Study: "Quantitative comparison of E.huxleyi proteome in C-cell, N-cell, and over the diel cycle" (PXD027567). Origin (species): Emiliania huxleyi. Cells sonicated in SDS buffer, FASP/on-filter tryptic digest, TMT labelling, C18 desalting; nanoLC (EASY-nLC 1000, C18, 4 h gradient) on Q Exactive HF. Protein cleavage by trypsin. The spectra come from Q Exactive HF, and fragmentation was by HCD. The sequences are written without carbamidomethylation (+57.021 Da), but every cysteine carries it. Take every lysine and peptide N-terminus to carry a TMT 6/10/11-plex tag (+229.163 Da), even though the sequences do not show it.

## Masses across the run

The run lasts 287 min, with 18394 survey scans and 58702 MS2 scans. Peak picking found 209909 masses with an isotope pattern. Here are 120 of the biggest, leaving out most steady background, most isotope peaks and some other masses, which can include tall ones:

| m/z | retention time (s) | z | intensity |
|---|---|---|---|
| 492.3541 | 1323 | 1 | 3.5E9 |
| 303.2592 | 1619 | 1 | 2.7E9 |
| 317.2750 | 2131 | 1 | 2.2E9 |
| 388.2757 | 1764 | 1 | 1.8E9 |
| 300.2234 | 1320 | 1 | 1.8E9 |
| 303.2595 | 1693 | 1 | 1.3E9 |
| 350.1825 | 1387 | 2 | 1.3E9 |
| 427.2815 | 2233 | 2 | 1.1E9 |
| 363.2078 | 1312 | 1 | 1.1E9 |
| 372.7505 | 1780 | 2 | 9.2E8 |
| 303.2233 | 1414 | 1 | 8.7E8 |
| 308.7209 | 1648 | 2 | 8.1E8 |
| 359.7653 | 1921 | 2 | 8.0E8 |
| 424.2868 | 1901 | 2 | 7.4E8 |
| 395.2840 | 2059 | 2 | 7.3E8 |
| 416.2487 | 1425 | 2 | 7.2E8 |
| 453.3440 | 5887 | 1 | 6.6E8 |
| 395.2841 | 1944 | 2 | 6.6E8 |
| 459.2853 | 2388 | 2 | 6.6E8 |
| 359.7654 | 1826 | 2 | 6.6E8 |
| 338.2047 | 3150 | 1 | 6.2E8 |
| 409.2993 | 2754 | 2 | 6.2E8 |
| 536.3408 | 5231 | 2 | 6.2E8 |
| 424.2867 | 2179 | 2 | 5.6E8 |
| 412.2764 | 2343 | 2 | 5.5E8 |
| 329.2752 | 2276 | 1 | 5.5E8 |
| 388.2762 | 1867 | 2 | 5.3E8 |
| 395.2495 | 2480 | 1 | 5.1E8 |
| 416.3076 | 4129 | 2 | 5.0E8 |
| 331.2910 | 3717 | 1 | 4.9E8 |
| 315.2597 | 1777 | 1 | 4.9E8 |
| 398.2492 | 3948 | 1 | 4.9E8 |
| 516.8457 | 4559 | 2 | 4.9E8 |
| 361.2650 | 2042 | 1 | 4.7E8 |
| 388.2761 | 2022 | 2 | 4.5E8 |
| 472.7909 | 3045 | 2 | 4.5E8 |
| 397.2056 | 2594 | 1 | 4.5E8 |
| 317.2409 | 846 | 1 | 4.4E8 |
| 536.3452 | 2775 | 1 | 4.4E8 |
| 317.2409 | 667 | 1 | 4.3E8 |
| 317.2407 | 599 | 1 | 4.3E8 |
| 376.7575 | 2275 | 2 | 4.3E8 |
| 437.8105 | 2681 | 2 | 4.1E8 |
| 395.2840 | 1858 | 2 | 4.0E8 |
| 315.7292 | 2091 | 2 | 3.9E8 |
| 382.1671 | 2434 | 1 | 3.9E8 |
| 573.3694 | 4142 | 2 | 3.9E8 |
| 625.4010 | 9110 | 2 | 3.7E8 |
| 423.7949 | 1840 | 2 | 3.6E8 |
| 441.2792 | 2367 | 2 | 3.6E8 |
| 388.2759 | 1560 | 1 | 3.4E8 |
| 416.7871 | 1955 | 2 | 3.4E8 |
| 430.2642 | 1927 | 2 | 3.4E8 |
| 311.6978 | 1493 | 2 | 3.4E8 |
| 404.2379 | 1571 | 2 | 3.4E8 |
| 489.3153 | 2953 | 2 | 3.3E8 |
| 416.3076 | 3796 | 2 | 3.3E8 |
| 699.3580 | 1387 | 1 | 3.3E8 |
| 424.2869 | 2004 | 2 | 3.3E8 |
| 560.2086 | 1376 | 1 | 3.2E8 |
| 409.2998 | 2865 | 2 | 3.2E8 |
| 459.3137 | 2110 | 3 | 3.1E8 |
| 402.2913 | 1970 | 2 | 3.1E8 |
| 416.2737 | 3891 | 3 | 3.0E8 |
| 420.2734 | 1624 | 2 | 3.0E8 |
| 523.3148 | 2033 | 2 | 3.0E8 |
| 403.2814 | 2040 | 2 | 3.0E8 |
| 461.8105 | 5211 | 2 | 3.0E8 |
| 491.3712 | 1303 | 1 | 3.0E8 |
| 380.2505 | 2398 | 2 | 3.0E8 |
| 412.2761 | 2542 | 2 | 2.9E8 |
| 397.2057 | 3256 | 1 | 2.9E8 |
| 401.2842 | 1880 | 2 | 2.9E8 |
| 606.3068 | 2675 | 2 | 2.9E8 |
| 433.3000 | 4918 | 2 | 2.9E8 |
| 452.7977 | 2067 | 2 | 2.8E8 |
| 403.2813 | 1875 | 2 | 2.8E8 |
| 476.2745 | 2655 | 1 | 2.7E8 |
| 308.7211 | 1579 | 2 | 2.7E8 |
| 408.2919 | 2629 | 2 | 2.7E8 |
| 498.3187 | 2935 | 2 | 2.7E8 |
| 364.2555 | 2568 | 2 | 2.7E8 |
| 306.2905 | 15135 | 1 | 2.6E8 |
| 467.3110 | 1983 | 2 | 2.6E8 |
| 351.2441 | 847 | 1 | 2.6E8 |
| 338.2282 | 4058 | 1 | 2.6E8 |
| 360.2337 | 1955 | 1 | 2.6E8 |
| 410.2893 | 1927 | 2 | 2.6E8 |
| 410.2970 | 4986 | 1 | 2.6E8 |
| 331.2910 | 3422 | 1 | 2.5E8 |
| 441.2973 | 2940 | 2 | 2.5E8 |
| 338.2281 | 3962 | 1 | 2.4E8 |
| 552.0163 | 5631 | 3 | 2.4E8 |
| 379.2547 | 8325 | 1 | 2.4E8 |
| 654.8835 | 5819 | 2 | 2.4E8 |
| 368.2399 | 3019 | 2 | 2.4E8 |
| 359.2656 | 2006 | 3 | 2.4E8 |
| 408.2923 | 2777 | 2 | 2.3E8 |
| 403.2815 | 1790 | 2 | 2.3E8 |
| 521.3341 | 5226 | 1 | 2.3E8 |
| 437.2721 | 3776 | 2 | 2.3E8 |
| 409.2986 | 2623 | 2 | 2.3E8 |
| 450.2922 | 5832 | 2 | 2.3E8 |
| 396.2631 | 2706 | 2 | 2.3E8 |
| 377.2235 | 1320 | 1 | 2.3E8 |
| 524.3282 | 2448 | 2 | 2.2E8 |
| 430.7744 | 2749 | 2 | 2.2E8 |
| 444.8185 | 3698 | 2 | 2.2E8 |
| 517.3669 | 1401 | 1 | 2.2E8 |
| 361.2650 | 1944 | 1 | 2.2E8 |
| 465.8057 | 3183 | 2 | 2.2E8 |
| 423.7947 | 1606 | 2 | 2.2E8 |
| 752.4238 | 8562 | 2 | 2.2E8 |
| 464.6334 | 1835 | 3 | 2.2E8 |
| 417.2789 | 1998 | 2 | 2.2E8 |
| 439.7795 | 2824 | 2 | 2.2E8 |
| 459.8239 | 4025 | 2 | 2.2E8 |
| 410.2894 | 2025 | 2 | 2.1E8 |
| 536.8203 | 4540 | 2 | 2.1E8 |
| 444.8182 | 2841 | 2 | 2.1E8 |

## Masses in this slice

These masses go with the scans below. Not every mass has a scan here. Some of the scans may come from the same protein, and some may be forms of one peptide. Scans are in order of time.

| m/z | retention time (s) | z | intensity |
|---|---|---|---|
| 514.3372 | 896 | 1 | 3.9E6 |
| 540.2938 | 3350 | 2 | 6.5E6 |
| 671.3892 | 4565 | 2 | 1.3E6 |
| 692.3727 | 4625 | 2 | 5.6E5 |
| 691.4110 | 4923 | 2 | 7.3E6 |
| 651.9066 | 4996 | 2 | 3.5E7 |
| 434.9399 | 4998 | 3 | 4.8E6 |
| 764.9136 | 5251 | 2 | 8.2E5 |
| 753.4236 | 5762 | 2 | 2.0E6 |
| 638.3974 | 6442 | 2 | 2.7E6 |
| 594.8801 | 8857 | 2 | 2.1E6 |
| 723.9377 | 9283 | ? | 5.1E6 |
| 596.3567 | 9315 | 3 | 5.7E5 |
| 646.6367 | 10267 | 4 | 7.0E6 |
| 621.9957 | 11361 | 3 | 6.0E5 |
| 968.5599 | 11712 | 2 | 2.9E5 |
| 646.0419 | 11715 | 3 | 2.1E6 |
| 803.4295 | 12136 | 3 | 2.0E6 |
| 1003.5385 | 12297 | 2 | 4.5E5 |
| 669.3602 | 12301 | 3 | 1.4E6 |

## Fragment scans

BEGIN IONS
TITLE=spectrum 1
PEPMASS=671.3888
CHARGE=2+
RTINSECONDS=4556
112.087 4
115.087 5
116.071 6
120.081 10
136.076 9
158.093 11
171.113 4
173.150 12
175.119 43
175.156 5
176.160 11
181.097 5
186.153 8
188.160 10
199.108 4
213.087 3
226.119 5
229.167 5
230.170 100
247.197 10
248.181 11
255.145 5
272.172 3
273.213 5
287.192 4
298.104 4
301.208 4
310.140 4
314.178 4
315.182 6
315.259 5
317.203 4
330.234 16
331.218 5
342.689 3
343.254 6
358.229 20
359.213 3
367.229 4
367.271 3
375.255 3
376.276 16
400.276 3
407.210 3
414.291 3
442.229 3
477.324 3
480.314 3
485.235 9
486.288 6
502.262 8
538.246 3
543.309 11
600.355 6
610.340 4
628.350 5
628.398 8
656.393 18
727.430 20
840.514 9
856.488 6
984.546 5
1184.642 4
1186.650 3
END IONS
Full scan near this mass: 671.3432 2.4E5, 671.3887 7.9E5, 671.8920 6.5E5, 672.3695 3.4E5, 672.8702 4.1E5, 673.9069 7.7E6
Best candidate: QQGLALPTER, very strong
Protein: Uncharacterized protein (EHUX00137_LOCUS42505, A0A7S3TQP4)
Ions assigned:
| m/z | ion |
|---|---|
| 230.17 | cleaved tag |
| 175.12 | y1 |
| 727.43 | b5 |
| 358.23 | b1 |
| 656.39 | b4 |
| 330.23 | a1 |
| 543.31 | b3 |
| 158.09 | y1-NH3 |
| 840.51 | b6 |
| 485.24 | y4-NH3 |
| 502.26 | y4 |
| 628.40 | a4 |
| 856.49 | y8 |
| 486.29 | b2 |
| 984.55 | y9 |
| 112.09 | immonium R-NH3 |

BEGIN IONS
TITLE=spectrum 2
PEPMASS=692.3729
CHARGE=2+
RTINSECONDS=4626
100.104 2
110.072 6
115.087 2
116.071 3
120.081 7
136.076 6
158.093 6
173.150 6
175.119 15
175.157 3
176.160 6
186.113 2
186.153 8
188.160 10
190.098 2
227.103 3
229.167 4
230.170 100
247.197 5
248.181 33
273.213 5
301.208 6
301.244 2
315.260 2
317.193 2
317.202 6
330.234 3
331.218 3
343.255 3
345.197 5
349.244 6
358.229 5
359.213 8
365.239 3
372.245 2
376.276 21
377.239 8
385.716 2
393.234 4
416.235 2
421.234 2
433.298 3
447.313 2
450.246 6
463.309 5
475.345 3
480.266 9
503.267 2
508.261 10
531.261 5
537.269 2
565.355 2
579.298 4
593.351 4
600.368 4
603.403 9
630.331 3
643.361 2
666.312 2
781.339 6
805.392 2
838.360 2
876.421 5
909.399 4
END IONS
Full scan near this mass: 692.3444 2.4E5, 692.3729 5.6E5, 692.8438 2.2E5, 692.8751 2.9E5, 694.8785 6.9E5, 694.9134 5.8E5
Best candidate: FCEDGAVK, very strong
Protein: Plectin/eS10 N-terminal domain-containing protein (EMIHUDRAFT_433093, R1D8W1)
Ions assigned:
| m/z | ion |
|---|---|
| 230.17 | cleaved tag |
| 376.28 | y1 |
| 603.40 | y4 |
| 377.24 | b1 |
| 120.08 | immonium F |
| 781.34 | b4 |
| 349.24 | a1 |
| 909.40 | b6 |
| 475.35 | y2 |
| 537.27 | b2 |
| 838.36 | b5 |
| 666.31 | b3 |

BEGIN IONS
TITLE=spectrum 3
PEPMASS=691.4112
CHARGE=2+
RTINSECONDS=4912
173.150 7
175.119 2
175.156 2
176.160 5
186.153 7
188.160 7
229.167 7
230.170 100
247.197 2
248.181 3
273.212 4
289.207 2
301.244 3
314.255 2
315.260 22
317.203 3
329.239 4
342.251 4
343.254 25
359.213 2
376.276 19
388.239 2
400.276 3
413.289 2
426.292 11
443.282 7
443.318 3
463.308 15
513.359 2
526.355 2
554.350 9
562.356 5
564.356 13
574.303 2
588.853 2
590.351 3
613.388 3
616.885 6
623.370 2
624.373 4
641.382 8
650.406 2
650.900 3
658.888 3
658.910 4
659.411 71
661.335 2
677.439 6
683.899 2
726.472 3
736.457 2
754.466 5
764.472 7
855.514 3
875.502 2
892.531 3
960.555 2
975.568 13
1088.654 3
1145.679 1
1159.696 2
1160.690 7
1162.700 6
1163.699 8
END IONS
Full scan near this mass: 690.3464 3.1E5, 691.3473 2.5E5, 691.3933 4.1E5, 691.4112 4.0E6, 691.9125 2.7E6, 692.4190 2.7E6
Best candidate: LM[Oxidation]QSLTSK, very strong
Protein: Plectin/eS10 N-terminal domain-containing protein (EMIHUDRAFT_433093, R1D8W1)
Ions assigned:
| m/z | ion |
|---|---|
| 230.17 | cleaved tag |
| 659.41 | p-CH4SO²⁺ |
| 343.25 | b1 |
| 315.26 | a1 |
| 376.28 | y1 |
| 463.31 | y2 |
| 564.36 | y3 |
| 975.57 | y7-CH4SO |
| 426.29 | b2-CH4SO |
| 554.35 | b3-CH4SO |
| 641.38 | b4-CH4SO |
| 764.47 | y5 |
| 677.44 | y4 |
| 754.47 | b5-CH4SO |
| 590.35 | a3 |
| 855.51 | b6-CH4SO |
| 892.53 | y6 |
| 875.50 | y6-NH3 |

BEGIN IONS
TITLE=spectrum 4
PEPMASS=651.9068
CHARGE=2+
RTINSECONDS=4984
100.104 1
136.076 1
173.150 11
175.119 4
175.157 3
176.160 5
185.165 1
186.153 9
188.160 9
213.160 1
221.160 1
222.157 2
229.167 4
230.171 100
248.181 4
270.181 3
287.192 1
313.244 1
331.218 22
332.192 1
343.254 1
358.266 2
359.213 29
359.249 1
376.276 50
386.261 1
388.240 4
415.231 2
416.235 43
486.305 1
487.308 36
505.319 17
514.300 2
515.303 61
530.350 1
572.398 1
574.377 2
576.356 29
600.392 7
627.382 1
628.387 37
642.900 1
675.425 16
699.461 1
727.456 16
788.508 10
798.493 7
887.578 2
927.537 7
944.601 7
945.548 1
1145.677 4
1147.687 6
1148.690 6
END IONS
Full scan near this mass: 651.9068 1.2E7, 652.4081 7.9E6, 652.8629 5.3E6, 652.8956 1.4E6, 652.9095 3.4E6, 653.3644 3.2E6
Best candidate: EGVIVAEK, very strong
Protein: Plectin/eS10 N-terminal domain-containing protein (EMIHUDRAFT_433093, R1D8W1)
Ions assigned:
| m/z | ion |
|---|---|
| 230.17 | cleaved tag |
| 515.30 | b3 |
| 376.28 | y1 |
| 416.24 | b2 |
| 628.39 | b4 |
| 487.31 | a3 |
| 359.21 | b1 |
| 576.36 | y3 |
| 331.22 | a1 |
| 505.32 | y2 |
| 675.43 | y4 |
| 727.46 | b5 |
| 788.51 | y5 |
| 944.60 | y7 |
| 600.39 | a4 |
| 927.54 | b7 |
| 798.49 | b6 |
| 388.24 | a2 |
| 270.18 | internal GVI |
| 887.58 | y6 |
| 358.27 | y1-H2O |
| 213.16 | internal VI |
| 359.25 | y1-NH3 |
| 642.90 | p-H2O²⁺ |
| 699.46 | a5 |
| 185.17 | internal VI-CO |

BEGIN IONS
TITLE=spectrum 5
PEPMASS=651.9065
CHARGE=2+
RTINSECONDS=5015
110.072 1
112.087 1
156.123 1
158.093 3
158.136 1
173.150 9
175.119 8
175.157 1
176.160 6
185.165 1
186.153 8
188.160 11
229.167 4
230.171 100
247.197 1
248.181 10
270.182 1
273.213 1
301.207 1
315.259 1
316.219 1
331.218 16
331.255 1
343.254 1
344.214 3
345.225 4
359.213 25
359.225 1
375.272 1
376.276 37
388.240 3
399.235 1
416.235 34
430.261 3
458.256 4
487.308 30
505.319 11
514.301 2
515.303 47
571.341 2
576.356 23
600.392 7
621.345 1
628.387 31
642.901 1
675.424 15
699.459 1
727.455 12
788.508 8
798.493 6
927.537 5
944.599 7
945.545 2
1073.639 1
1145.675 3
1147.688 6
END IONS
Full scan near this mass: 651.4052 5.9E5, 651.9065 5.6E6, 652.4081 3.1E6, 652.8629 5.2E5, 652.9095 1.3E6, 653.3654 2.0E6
Same precursor as scan 4. The peaks in common include scan 4's b6, b7, y1, y2, y3, y4, y5 and y7.
Best candidate: EGVIVAEK, very strong
Protein: Plectin/eS10 N-terminal domain-containing protein (EMIHUDRAFT_433093, R1D8W1)
Ions assigned:
| m/z | ion |
|---|---|
| 230.17 | cleaved tag |
| 515.30 | b3 |
| 376.28 | y1 |
| 416.24 | b2 |
| 628.39 | b4 |
| 487.31 | a3 |
| 359.21 | b1 |
| 576.36 | y3 |
| 331.22 | a1 |
| 675.42 | y4 |
| 727.46 | b5 |
| 505.32 | y2 |
| 788.51 | y5 |
| 600.39 | a4 |
| 944.60 | y7 |
| 798.49 | b6 |
| 927.54 | b7 |
| 388.24 | a2 |
| 270.18 | internal GVI |
| 642.90 | p-H2O²⁺ |
| 699.46 | a5 |

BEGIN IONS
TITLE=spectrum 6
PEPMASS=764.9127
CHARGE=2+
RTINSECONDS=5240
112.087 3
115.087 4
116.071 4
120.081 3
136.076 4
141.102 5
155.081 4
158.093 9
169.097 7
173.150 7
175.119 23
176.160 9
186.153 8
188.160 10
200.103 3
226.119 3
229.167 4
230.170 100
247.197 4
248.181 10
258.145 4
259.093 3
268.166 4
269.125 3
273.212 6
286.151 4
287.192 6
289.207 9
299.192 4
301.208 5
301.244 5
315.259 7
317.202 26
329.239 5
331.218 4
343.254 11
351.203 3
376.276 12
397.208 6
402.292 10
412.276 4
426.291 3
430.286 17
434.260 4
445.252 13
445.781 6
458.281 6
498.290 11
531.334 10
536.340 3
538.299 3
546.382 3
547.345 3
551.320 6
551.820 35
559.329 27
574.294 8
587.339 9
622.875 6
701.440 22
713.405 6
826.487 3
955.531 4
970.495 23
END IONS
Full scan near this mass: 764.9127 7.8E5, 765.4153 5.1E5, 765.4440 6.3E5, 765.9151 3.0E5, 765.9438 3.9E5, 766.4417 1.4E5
Best candidate: SLEPGLEEAAQR, very strong
Protein: Uncharacterized protein (EHUX00137_LOCUS42505, A0A7S3TQP4)
Ions assigned:
| m/z | ion |
|---|---|
| 230.17 | cleaved tag |
| 559.33 | b3 |
| 317.20 | b1 |
| 970.50 | y9 |
| 175.12 | y1 |
| 430.29 | b2 |
| 445.25 | y4 |
| 531.33 | a3 |
| 402.29 | a2 |
| 289.21 | a1 |
| 158.09 | y1-NH3 |
| 574.29 | y5 |
| 397.21 | internal LEPG |
| 713.41 | b5 |
| 955.53 | b7 |
| 268.17 | internal PGL |
| 286.15 | y2-NH3 |
| 412.28 | b2-H2O |
| 826.49 | b6 |
| 112.09 | immonium R-NH3 |

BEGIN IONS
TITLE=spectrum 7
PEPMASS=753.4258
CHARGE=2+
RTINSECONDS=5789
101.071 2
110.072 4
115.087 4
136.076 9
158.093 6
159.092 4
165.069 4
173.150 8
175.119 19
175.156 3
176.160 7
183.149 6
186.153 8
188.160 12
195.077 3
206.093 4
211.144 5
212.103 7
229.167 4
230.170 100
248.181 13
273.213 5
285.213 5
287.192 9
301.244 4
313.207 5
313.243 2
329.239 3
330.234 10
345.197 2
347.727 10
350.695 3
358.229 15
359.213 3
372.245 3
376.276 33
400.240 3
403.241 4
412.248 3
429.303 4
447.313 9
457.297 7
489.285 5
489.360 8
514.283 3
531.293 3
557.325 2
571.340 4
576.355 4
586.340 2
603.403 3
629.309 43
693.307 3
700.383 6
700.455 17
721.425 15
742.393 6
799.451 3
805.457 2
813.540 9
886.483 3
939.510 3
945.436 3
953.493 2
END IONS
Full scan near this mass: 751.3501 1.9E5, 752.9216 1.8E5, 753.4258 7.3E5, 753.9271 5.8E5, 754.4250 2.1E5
Best candidate: GAVNEVSAPLYR picked at isotope +1, very strong
Protein: Uncharacterized protein (EHUX00137_LOCUS42505, A0A7S3TQP4)
Ions assigned:
| m/z | ion |
|---|---|
| 230.17 | cleaved tag |
| 175.12 | y1 |
| 358.23 | b2 |
| 330.23 | a2 |
| 287.19 | b1 |
| 136.08 | immonium Y |
| 457.30 | b3 |
| 700.38 | b5 |
| 158.09 | y1-NH3 |
| 571.34 | b4 |
| 429.30 | a3 |
| 939.51 | b8-H2O |
| 799.45 | b6 |
| 886.48 | b7 |
| 531.29 | y4-NH3 |
| 805.46 | y7 |

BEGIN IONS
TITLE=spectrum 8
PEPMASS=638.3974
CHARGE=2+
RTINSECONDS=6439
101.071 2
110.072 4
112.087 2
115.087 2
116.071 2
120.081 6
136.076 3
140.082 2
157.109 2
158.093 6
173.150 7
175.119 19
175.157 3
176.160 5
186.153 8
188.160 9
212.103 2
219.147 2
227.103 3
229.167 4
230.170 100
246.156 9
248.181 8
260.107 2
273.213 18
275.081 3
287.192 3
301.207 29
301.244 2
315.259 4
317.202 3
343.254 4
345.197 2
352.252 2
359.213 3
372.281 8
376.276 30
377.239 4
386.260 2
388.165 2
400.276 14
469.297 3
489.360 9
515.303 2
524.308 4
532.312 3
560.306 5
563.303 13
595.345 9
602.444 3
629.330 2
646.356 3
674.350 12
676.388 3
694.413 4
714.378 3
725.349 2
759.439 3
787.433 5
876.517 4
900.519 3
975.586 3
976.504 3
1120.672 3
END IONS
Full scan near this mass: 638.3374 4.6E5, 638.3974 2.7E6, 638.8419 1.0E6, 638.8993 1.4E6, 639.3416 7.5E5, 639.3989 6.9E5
Best candidate: GICNLLK, strong
Protein: EF-hand domain-containing protein (EMIHUDRAFT_233815, R1D2K0)
Ions assigned:
| m/z | ion |
|---|---|
| 230.17 | cleaved tag |
| 376.28 | y1 |
| 400.28 | b2 |
| 674.35 | b4 |
| 489.36 | y2 |
| 372.28 | a2 |
| 787.43 | b5 |
| 560.31 | b3 |
| 876.52 | y5 |
| 602.44 | y3 |
| 646.36 | a4 |
| 287.19 | b1 |
| 900.52 | b6 |
| 759.44 | a5 |
| 532.31 | a3 |
| 388.17 | internal ICN |

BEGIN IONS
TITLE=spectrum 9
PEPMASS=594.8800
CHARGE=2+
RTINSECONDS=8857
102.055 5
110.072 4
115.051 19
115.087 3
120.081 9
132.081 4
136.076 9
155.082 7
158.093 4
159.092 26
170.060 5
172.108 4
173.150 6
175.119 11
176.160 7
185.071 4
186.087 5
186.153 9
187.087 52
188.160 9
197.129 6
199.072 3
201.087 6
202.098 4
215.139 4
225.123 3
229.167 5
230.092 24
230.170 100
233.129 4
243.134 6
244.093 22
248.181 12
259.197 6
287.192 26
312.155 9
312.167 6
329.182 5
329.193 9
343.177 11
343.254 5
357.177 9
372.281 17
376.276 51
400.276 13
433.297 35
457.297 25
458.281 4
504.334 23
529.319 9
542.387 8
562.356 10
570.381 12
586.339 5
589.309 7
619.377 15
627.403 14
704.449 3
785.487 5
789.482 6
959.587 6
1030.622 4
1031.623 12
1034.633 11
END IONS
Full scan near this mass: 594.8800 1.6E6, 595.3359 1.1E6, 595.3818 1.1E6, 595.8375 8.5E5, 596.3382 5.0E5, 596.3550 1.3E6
Best candidate: GLGLGWK, very strong
Protein: Uncharacterized protein (EHUX00137_LOCUS42505, A0A7S3TQP4)
Ions assigned:
| m/z | ion |
|---|---|
| 230.17 | cleaved tag |
| 376.28 | y1 |
| 159.09 | immonium W |
| 287.19 | b1 |
| 457.30 | b3 |
| 372.28 | a2 |
| 619.38 | y3 |
| 627.40 | b5 |
| 400.28 | b2 |
| 570.38 | b4 |
| 562.36 | y2 |
| 542.39 | a4 |
| 259.20 | a1 |
| 789.48 | y5 |

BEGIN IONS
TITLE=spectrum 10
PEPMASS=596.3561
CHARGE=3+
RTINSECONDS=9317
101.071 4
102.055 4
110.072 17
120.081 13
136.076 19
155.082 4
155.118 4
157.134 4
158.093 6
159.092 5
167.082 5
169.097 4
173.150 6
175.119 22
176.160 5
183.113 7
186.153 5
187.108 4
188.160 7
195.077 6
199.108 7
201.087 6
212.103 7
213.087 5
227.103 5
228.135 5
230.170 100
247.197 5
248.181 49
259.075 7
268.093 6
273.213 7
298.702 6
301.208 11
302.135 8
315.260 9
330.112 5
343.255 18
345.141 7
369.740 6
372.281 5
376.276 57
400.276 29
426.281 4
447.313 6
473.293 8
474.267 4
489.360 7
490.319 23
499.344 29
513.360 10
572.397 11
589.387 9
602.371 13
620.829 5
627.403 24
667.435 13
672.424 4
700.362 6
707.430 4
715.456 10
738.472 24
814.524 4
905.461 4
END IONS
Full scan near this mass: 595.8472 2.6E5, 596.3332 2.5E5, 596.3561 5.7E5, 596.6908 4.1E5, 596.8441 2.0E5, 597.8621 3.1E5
Best candidate: AVVPAAIAEM[Oxidation]VNK, very strong
Protein: Uncharacterized protein (EHUX00137_LOCUS42505, A0A7S3TQP4)
Ions assigned:
| m/z | ion |
|---|---|
| 230.17 | cleaved tag |
| 376.28 | y1 |
| 400.28 | b2 |
| 499.34 | b3 |
| 738.47 | b6 |
| 490.32 | y2 |
| 667.44 | b5 |
| 301.21 | b1 |
| 589.39 | y3 |
| 473.29 | y2-NH3 |
| 273.21 | a1 |
| 372.28 | a2 |
| 672.42 | y4-CH4SO |
| 102.06 | immonium E |

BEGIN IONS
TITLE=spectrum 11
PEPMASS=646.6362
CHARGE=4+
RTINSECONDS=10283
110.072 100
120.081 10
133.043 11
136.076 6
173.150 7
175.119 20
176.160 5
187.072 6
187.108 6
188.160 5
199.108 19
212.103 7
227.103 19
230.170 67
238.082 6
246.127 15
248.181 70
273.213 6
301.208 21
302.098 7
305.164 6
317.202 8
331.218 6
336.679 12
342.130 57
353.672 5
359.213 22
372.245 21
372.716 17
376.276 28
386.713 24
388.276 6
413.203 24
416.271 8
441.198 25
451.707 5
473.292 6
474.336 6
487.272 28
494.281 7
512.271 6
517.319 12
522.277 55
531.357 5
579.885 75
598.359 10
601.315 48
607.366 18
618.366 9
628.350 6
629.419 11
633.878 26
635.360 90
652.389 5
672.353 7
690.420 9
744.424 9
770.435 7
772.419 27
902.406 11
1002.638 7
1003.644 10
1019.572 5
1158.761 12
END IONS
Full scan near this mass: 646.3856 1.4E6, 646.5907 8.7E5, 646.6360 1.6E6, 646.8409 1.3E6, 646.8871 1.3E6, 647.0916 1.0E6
Best candidate: EYLHIPEDVVPNTLKK picked at isotope +1, very strong
Protein: Plectin/eS10 N-terminal domain-containing protein (EMIHUDRAFT_433093, R1D8W1)
Ions assigned:
| m/z | ion |
|---|---|
| 110.07 | immonium H |
| 635.36 | b3 |
| 579.89 | y6²⁺ |
| 230.17 | cleaved tag |
| 342.13 | internal PED |
| 522.28 | b2 |
| 376.28 | y1 |
| 772.42 | b4 |
| 441.20 | internal PEDV |
| 386.71 | b4²⁺ |
| 359.21 | b1 |
| 227.10 | internal PE |
| 199.11 | internal PE-CO |
| 607.37 | a3 |
| 1158.76 | y6 |
| 629.42 | y7²⁺ |
| 744.42 | a4 |
| 212.10 | internal PN |
| 494.28 | a2 |
| 136.08 | immonium Y |
| 474.34 | y4²⁺ |
| 331.22 | a1 |
| 531.36 | y5²⁺ |

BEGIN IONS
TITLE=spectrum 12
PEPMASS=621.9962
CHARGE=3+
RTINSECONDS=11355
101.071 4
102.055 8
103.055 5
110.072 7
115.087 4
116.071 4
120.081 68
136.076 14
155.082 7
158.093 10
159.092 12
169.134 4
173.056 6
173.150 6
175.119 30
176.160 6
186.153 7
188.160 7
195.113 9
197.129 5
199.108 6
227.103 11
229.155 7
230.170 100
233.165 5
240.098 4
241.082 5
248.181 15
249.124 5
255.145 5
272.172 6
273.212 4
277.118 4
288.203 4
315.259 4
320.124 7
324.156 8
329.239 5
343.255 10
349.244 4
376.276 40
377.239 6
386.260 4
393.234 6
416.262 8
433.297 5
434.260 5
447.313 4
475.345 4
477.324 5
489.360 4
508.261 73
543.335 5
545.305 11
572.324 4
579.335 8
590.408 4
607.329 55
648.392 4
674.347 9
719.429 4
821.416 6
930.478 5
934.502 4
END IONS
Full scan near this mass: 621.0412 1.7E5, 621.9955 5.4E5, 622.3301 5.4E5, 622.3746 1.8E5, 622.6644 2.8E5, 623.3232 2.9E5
Best candidate: YDVPPELFEEQLR, very strong
Protein: Uncharacterized protein (EHUX00137_LOCUS42505, A0A7S3TQP4)
Ions assigned:
| m/z | ion |
|---|---|
| 230.17 | cleaved tag |
| 508.26 | b2 |
| 120.08 | immonium F |
| 607.33 | b3 |
| 175.12 | y1 |
| 136.08 | immonium Y |
| 545.31 | y4 |
| 227.10 | internal PE |
| 158.09 | y1-NH3 |
| 195.11 | internal PP |
| 674.35 | y5 |
| 324.16 | internal PPE |
| 102.06 | immonium E |
| 579.34 | a3 |
| 416.26 | y3 |
| 199.11 | internal PE-CO |
| 393.23 | b1 |
| 821.42 | y6 |
| 930.48 | b6 |
| 197.13 | internal VP |
| 249.12 | internal FE-CO |
| 169.13 | internal VP-CO |
| 277.12 | internal FE |
| 934.50 | y7 |
| 101.07 | immonium Q |
| 288.20 | y2 |

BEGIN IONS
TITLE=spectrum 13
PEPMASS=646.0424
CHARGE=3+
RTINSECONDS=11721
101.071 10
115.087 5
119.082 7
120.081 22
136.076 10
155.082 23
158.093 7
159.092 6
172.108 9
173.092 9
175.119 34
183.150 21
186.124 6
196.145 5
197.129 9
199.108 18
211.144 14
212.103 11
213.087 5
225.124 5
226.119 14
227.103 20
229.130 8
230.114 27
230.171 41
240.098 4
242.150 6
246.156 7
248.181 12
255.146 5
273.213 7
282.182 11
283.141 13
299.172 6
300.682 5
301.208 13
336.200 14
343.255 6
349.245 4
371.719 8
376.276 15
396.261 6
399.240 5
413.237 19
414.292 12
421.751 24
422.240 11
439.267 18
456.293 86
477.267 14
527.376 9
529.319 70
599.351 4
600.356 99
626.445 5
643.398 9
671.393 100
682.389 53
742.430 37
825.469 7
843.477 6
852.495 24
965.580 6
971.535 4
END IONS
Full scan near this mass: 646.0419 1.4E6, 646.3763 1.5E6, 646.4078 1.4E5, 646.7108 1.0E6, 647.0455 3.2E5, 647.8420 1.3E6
Best candidate: ALDAAATQLGLPEPLAR, very strong
Protein: Uncharacterized protein (EHUX00137_LOCUS42505, A0A7S3TQP4)
Ions assigned:
| m/z | ion |
|---|---|
| 671.39 | b5 |
| 600.36 | b4 |
| 456.29 | y4 |
| 529.32 | b3 |
| 682.39 | y6 |
| 230.17 | cleaved tag |
| 742.43 | b6 |
| 175.12 | y1 |
| 230.11 | internal TQ |
| 852.50 | y8 |
| 155.08 | internal AT-H2O |
| 183.15 | internal LP-CO |
| 227.10 | internal PE |
| 439.27 | y4-NH3 |
| 199.11 | internal PE-CO |
| 211.14 | internal LP |
| 301.21 | b1 |
| 414.29 | b2 |
| 282.18 | internal PLA |
| 212.10 | internal TQ-H2O |
| 101.07 | immonium Q |
| 173.09 | internal AT |
| 643.40 | a5 |
| 229.13 | y2-NH3 |
| 246.16 | y2 |
| 273.21 | a1 |
| 158.09 | y1-NH3 |
| 825.47 | b7-H2O |
| 242.15 | internal QL |
| 965.58 | y9 |
| 843.48 | b7 |
| 299.17 | internal QLG |
| 971.54 | b8 |

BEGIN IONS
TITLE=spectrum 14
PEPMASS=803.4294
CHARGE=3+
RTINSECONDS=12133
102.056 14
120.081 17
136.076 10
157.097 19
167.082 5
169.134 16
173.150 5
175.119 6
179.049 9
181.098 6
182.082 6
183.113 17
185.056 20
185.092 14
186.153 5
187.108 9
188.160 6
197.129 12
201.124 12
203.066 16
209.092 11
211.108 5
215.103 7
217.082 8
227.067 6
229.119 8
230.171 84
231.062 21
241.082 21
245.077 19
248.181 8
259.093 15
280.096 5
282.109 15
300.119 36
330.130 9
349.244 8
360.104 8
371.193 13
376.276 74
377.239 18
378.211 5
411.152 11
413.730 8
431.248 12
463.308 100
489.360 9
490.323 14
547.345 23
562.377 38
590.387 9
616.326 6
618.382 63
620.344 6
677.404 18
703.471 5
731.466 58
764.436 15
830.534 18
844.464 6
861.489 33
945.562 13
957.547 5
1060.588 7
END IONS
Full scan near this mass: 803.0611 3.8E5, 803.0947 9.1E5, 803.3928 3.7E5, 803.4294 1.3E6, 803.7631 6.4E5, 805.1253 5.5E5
Best candidate: FLGALVDDEEVEPSDVSK picked at isotope +1, very strong
Protein: Uncharacterized protein (EHUX00137_LOCUS42505, A0A7S3TQP4)
Ions assigned:
| m/z | ion |
|---|---|
| 463.31 | y2 |
| 230.17 | cleaved tag |
| 376.28 | y1 |
| 618.38 | b4 |
| 731.47 | b5 |
| 562.38 | y3 |
| 300.12 | internal PSD |
| 861.49 | y6 |
| 547.35 | b3 |
| 241.08 | internal EE-H2O |
| 231.06 | internal DD |
| 185.06 | internal SD-H2O |
| 157.10 | internal PS-CO |
| 245.08 | internal DE |
| 830.53 | b6 |
| 677.40 | y4 |
| 377.24 | b1 |
| 120.08 | immonium F |
| 203.07 | internal SD |
| 282.11 | internal PSD-H2O |
| 259.09 | internal EE |
| 764.44 | y5 |
| 102.06 | immonium E |
| 185.09 | internal PS |
| 490.32 | b2 |
| 945.56 | b7 |
| 431.25 | y6²⁺ |
| 201.12 | internal EV-CO |
| 330.13 | internal VDD |
| 187.11 | internal VS |
| 590.39 | a4 |
| 349.24 | a1 |
| 229.12 | internal EV |
| 217.08 | internal DE-CO |
| 360.10 | internal DDE |
| 1060.59 | b8 |
| 215.10 | internal VD |
| 227.07 | internal DE-H2O |
| 844.46 | y6-NH3 |
| 167.08 | internal PS-H2O |
| 211.11 | internal EV-H2O |
| 703.47 | a5 |

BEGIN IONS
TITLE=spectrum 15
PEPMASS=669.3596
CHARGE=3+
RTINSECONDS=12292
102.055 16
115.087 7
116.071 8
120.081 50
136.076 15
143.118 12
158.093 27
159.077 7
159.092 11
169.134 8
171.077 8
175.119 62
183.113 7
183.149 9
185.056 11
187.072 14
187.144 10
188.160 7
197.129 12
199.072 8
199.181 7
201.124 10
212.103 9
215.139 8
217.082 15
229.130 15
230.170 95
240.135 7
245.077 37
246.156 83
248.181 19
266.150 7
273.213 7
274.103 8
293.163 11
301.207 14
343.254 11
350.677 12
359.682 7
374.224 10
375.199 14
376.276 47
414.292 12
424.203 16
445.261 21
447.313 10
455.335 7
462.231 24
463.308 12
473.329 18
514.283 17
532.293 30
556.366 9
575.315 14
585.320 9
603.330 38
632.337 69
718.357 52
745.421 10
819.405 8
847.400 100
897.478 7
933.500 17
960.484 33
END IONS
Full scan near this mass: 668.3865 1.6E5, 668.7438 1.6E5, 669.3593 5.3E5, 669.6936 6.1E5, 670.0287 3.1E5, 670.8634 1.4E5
Best candidate: GSASADELLSTLGLSEAR, very strong
Protein: Uncharacterized protein (EHUX00137_LOCUS42505, A0A7S3TQP4)
Ions assigned:
| m/z | ion |
|---|---|
| 847.40 | b7 |
| 230.17 | cleaved tag |
| 246.16 | y2 |
| 632.34 | y6 |
| 175.12 | y1 |
| 718.36 | b6 |
| 603.33 | b5 |
| 245.08 | internal DE |
| 960.48 | b8 |
| 532.29 | b4 |
| 158.09 | y1-NH3 |
| 462.23 | y4 |
| 445.26 | b3 |
| 933.50 | y9 |
| 514.28 | b4-H2O |
| 102.06 | immonium E |
| 217.08 | internal SE |
| 229.13 | y2-NH3 |
| 575.32 | y5 |
| 375.20 | y3 |
| 187.07 | internal AD |
| 197.13 | internal TL-H2O |
| 187.14 | internal TL-CO |
| 201.12 | internal LS |
| 374.22 | b2 |
| 745.42 | y7 |
| 585.32 | b5-H2O |
| 215.14 | internal TL |
| 819.41 | a7 |
| 274.10 | internal SAD |
| 199.07 | internal SE-H2O |
| 159.08 | internal SA |
| 183.11 | internal LS-H2O |

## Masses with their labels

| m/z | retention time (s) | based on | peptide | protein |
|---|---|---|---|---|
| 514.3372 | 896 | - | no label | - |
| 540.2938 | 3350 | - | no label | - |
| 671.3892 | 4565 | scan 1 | QQGLALPTER | Uncharacterized protein (A0A7S3TQP4) |
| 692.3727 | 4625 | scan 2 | FCEDGAVK | Plectin/eS10 N-terminal domain-containing protein (R1D8W1) |
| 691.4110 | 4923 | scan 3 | LM[Oxidation]QSLTSK | Plectin/eS10 N-terminal domain-containing protein (R1D8W1) |
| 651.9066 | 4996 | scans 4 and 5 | EGVIVAEK | Plectin/eS10 N-terminal domain-containing protein (R1D8W1) |
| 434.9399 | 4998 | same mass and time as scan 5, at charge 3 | EGVIVAEK | Plectin/eS10 N-terminal domain-containing protein (R1D8W1) |
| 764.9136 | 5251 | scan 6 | SLEPGLEEAAQR | Uncharacterized protein (A0A7S3TQP4) |
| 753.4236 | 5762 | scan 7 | GAVNEVSAPLYR picked at isotope +1 | Uncharacterized protein (A0A7S3TQP4) |
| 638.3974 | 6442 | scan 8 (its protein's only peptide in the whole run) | GICNLLK | EF-hand domain-containing protein (R1D2K0) (rests on one peptide) |
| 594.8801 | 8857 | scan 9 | GLGLGWK | Uncharacterized protein (A0A7S3TQP4) |
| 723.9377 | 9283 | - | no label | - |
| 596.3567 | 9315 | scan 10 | AVVPAAIAEM[Oxidation]VNK | Uncharacterized protein (A0A7S3TQP4) |
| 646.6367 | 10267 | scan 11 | EYLHIPEDVVPNTLKK picked at isotope +1 | Plectin/eS10 N-terminal domain-containing protein (R1D8W1) |
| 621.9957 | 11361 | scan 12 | YDVPPELFEEQLR | Uncharacterized protein (A0A7S3TQP4) |
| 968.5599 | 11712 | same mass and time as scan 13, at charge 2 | ALDAAATQLGLPEPLAR | Uncharacterized protein (A0A7S3TQP4) |
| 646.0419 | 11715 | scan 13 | ALDAAATQLGLPEPLAR | Uncharacterized protein (A0A7S3TQP4) |
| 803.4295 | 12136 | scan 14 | FLGALVDDEEVEPSDVSK picked at isotope +1 | Uncharacterized protein (A0A7S3TQP4) |
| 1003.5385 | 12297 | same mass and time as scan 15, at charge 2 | GSASADELLSTLGLSEAR | Uncharacterized protein (A0A7S3TQP4) |
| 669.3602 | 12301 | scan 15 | GSASADELLSTLGLSEAR | Uncharacterized protein (A0A7S3TQP4) |

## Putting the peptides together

- Scans 1, 6, 7, 9, 10, 12, 13, 14 and 15: 9 peptides of Uncharacterized protein (EHUX00137_LOCUS42505, A0A7S3TQP4). These scans cover residues 152-164, 182-194, 200-217, 224-230, 273-290, 293-304, 426-435, 508-519 and 573-589 of its 689 residues.
- Scans 2, 3, 4, 5 and 11: 4 peptides of Plectin/eS10 N-terminal domain-containing protein (EMIHUDRAFT_433093, R1D8W1). These scans cover residues 18-25, 48-55, 69-76 and 102-117 of its 171 residues.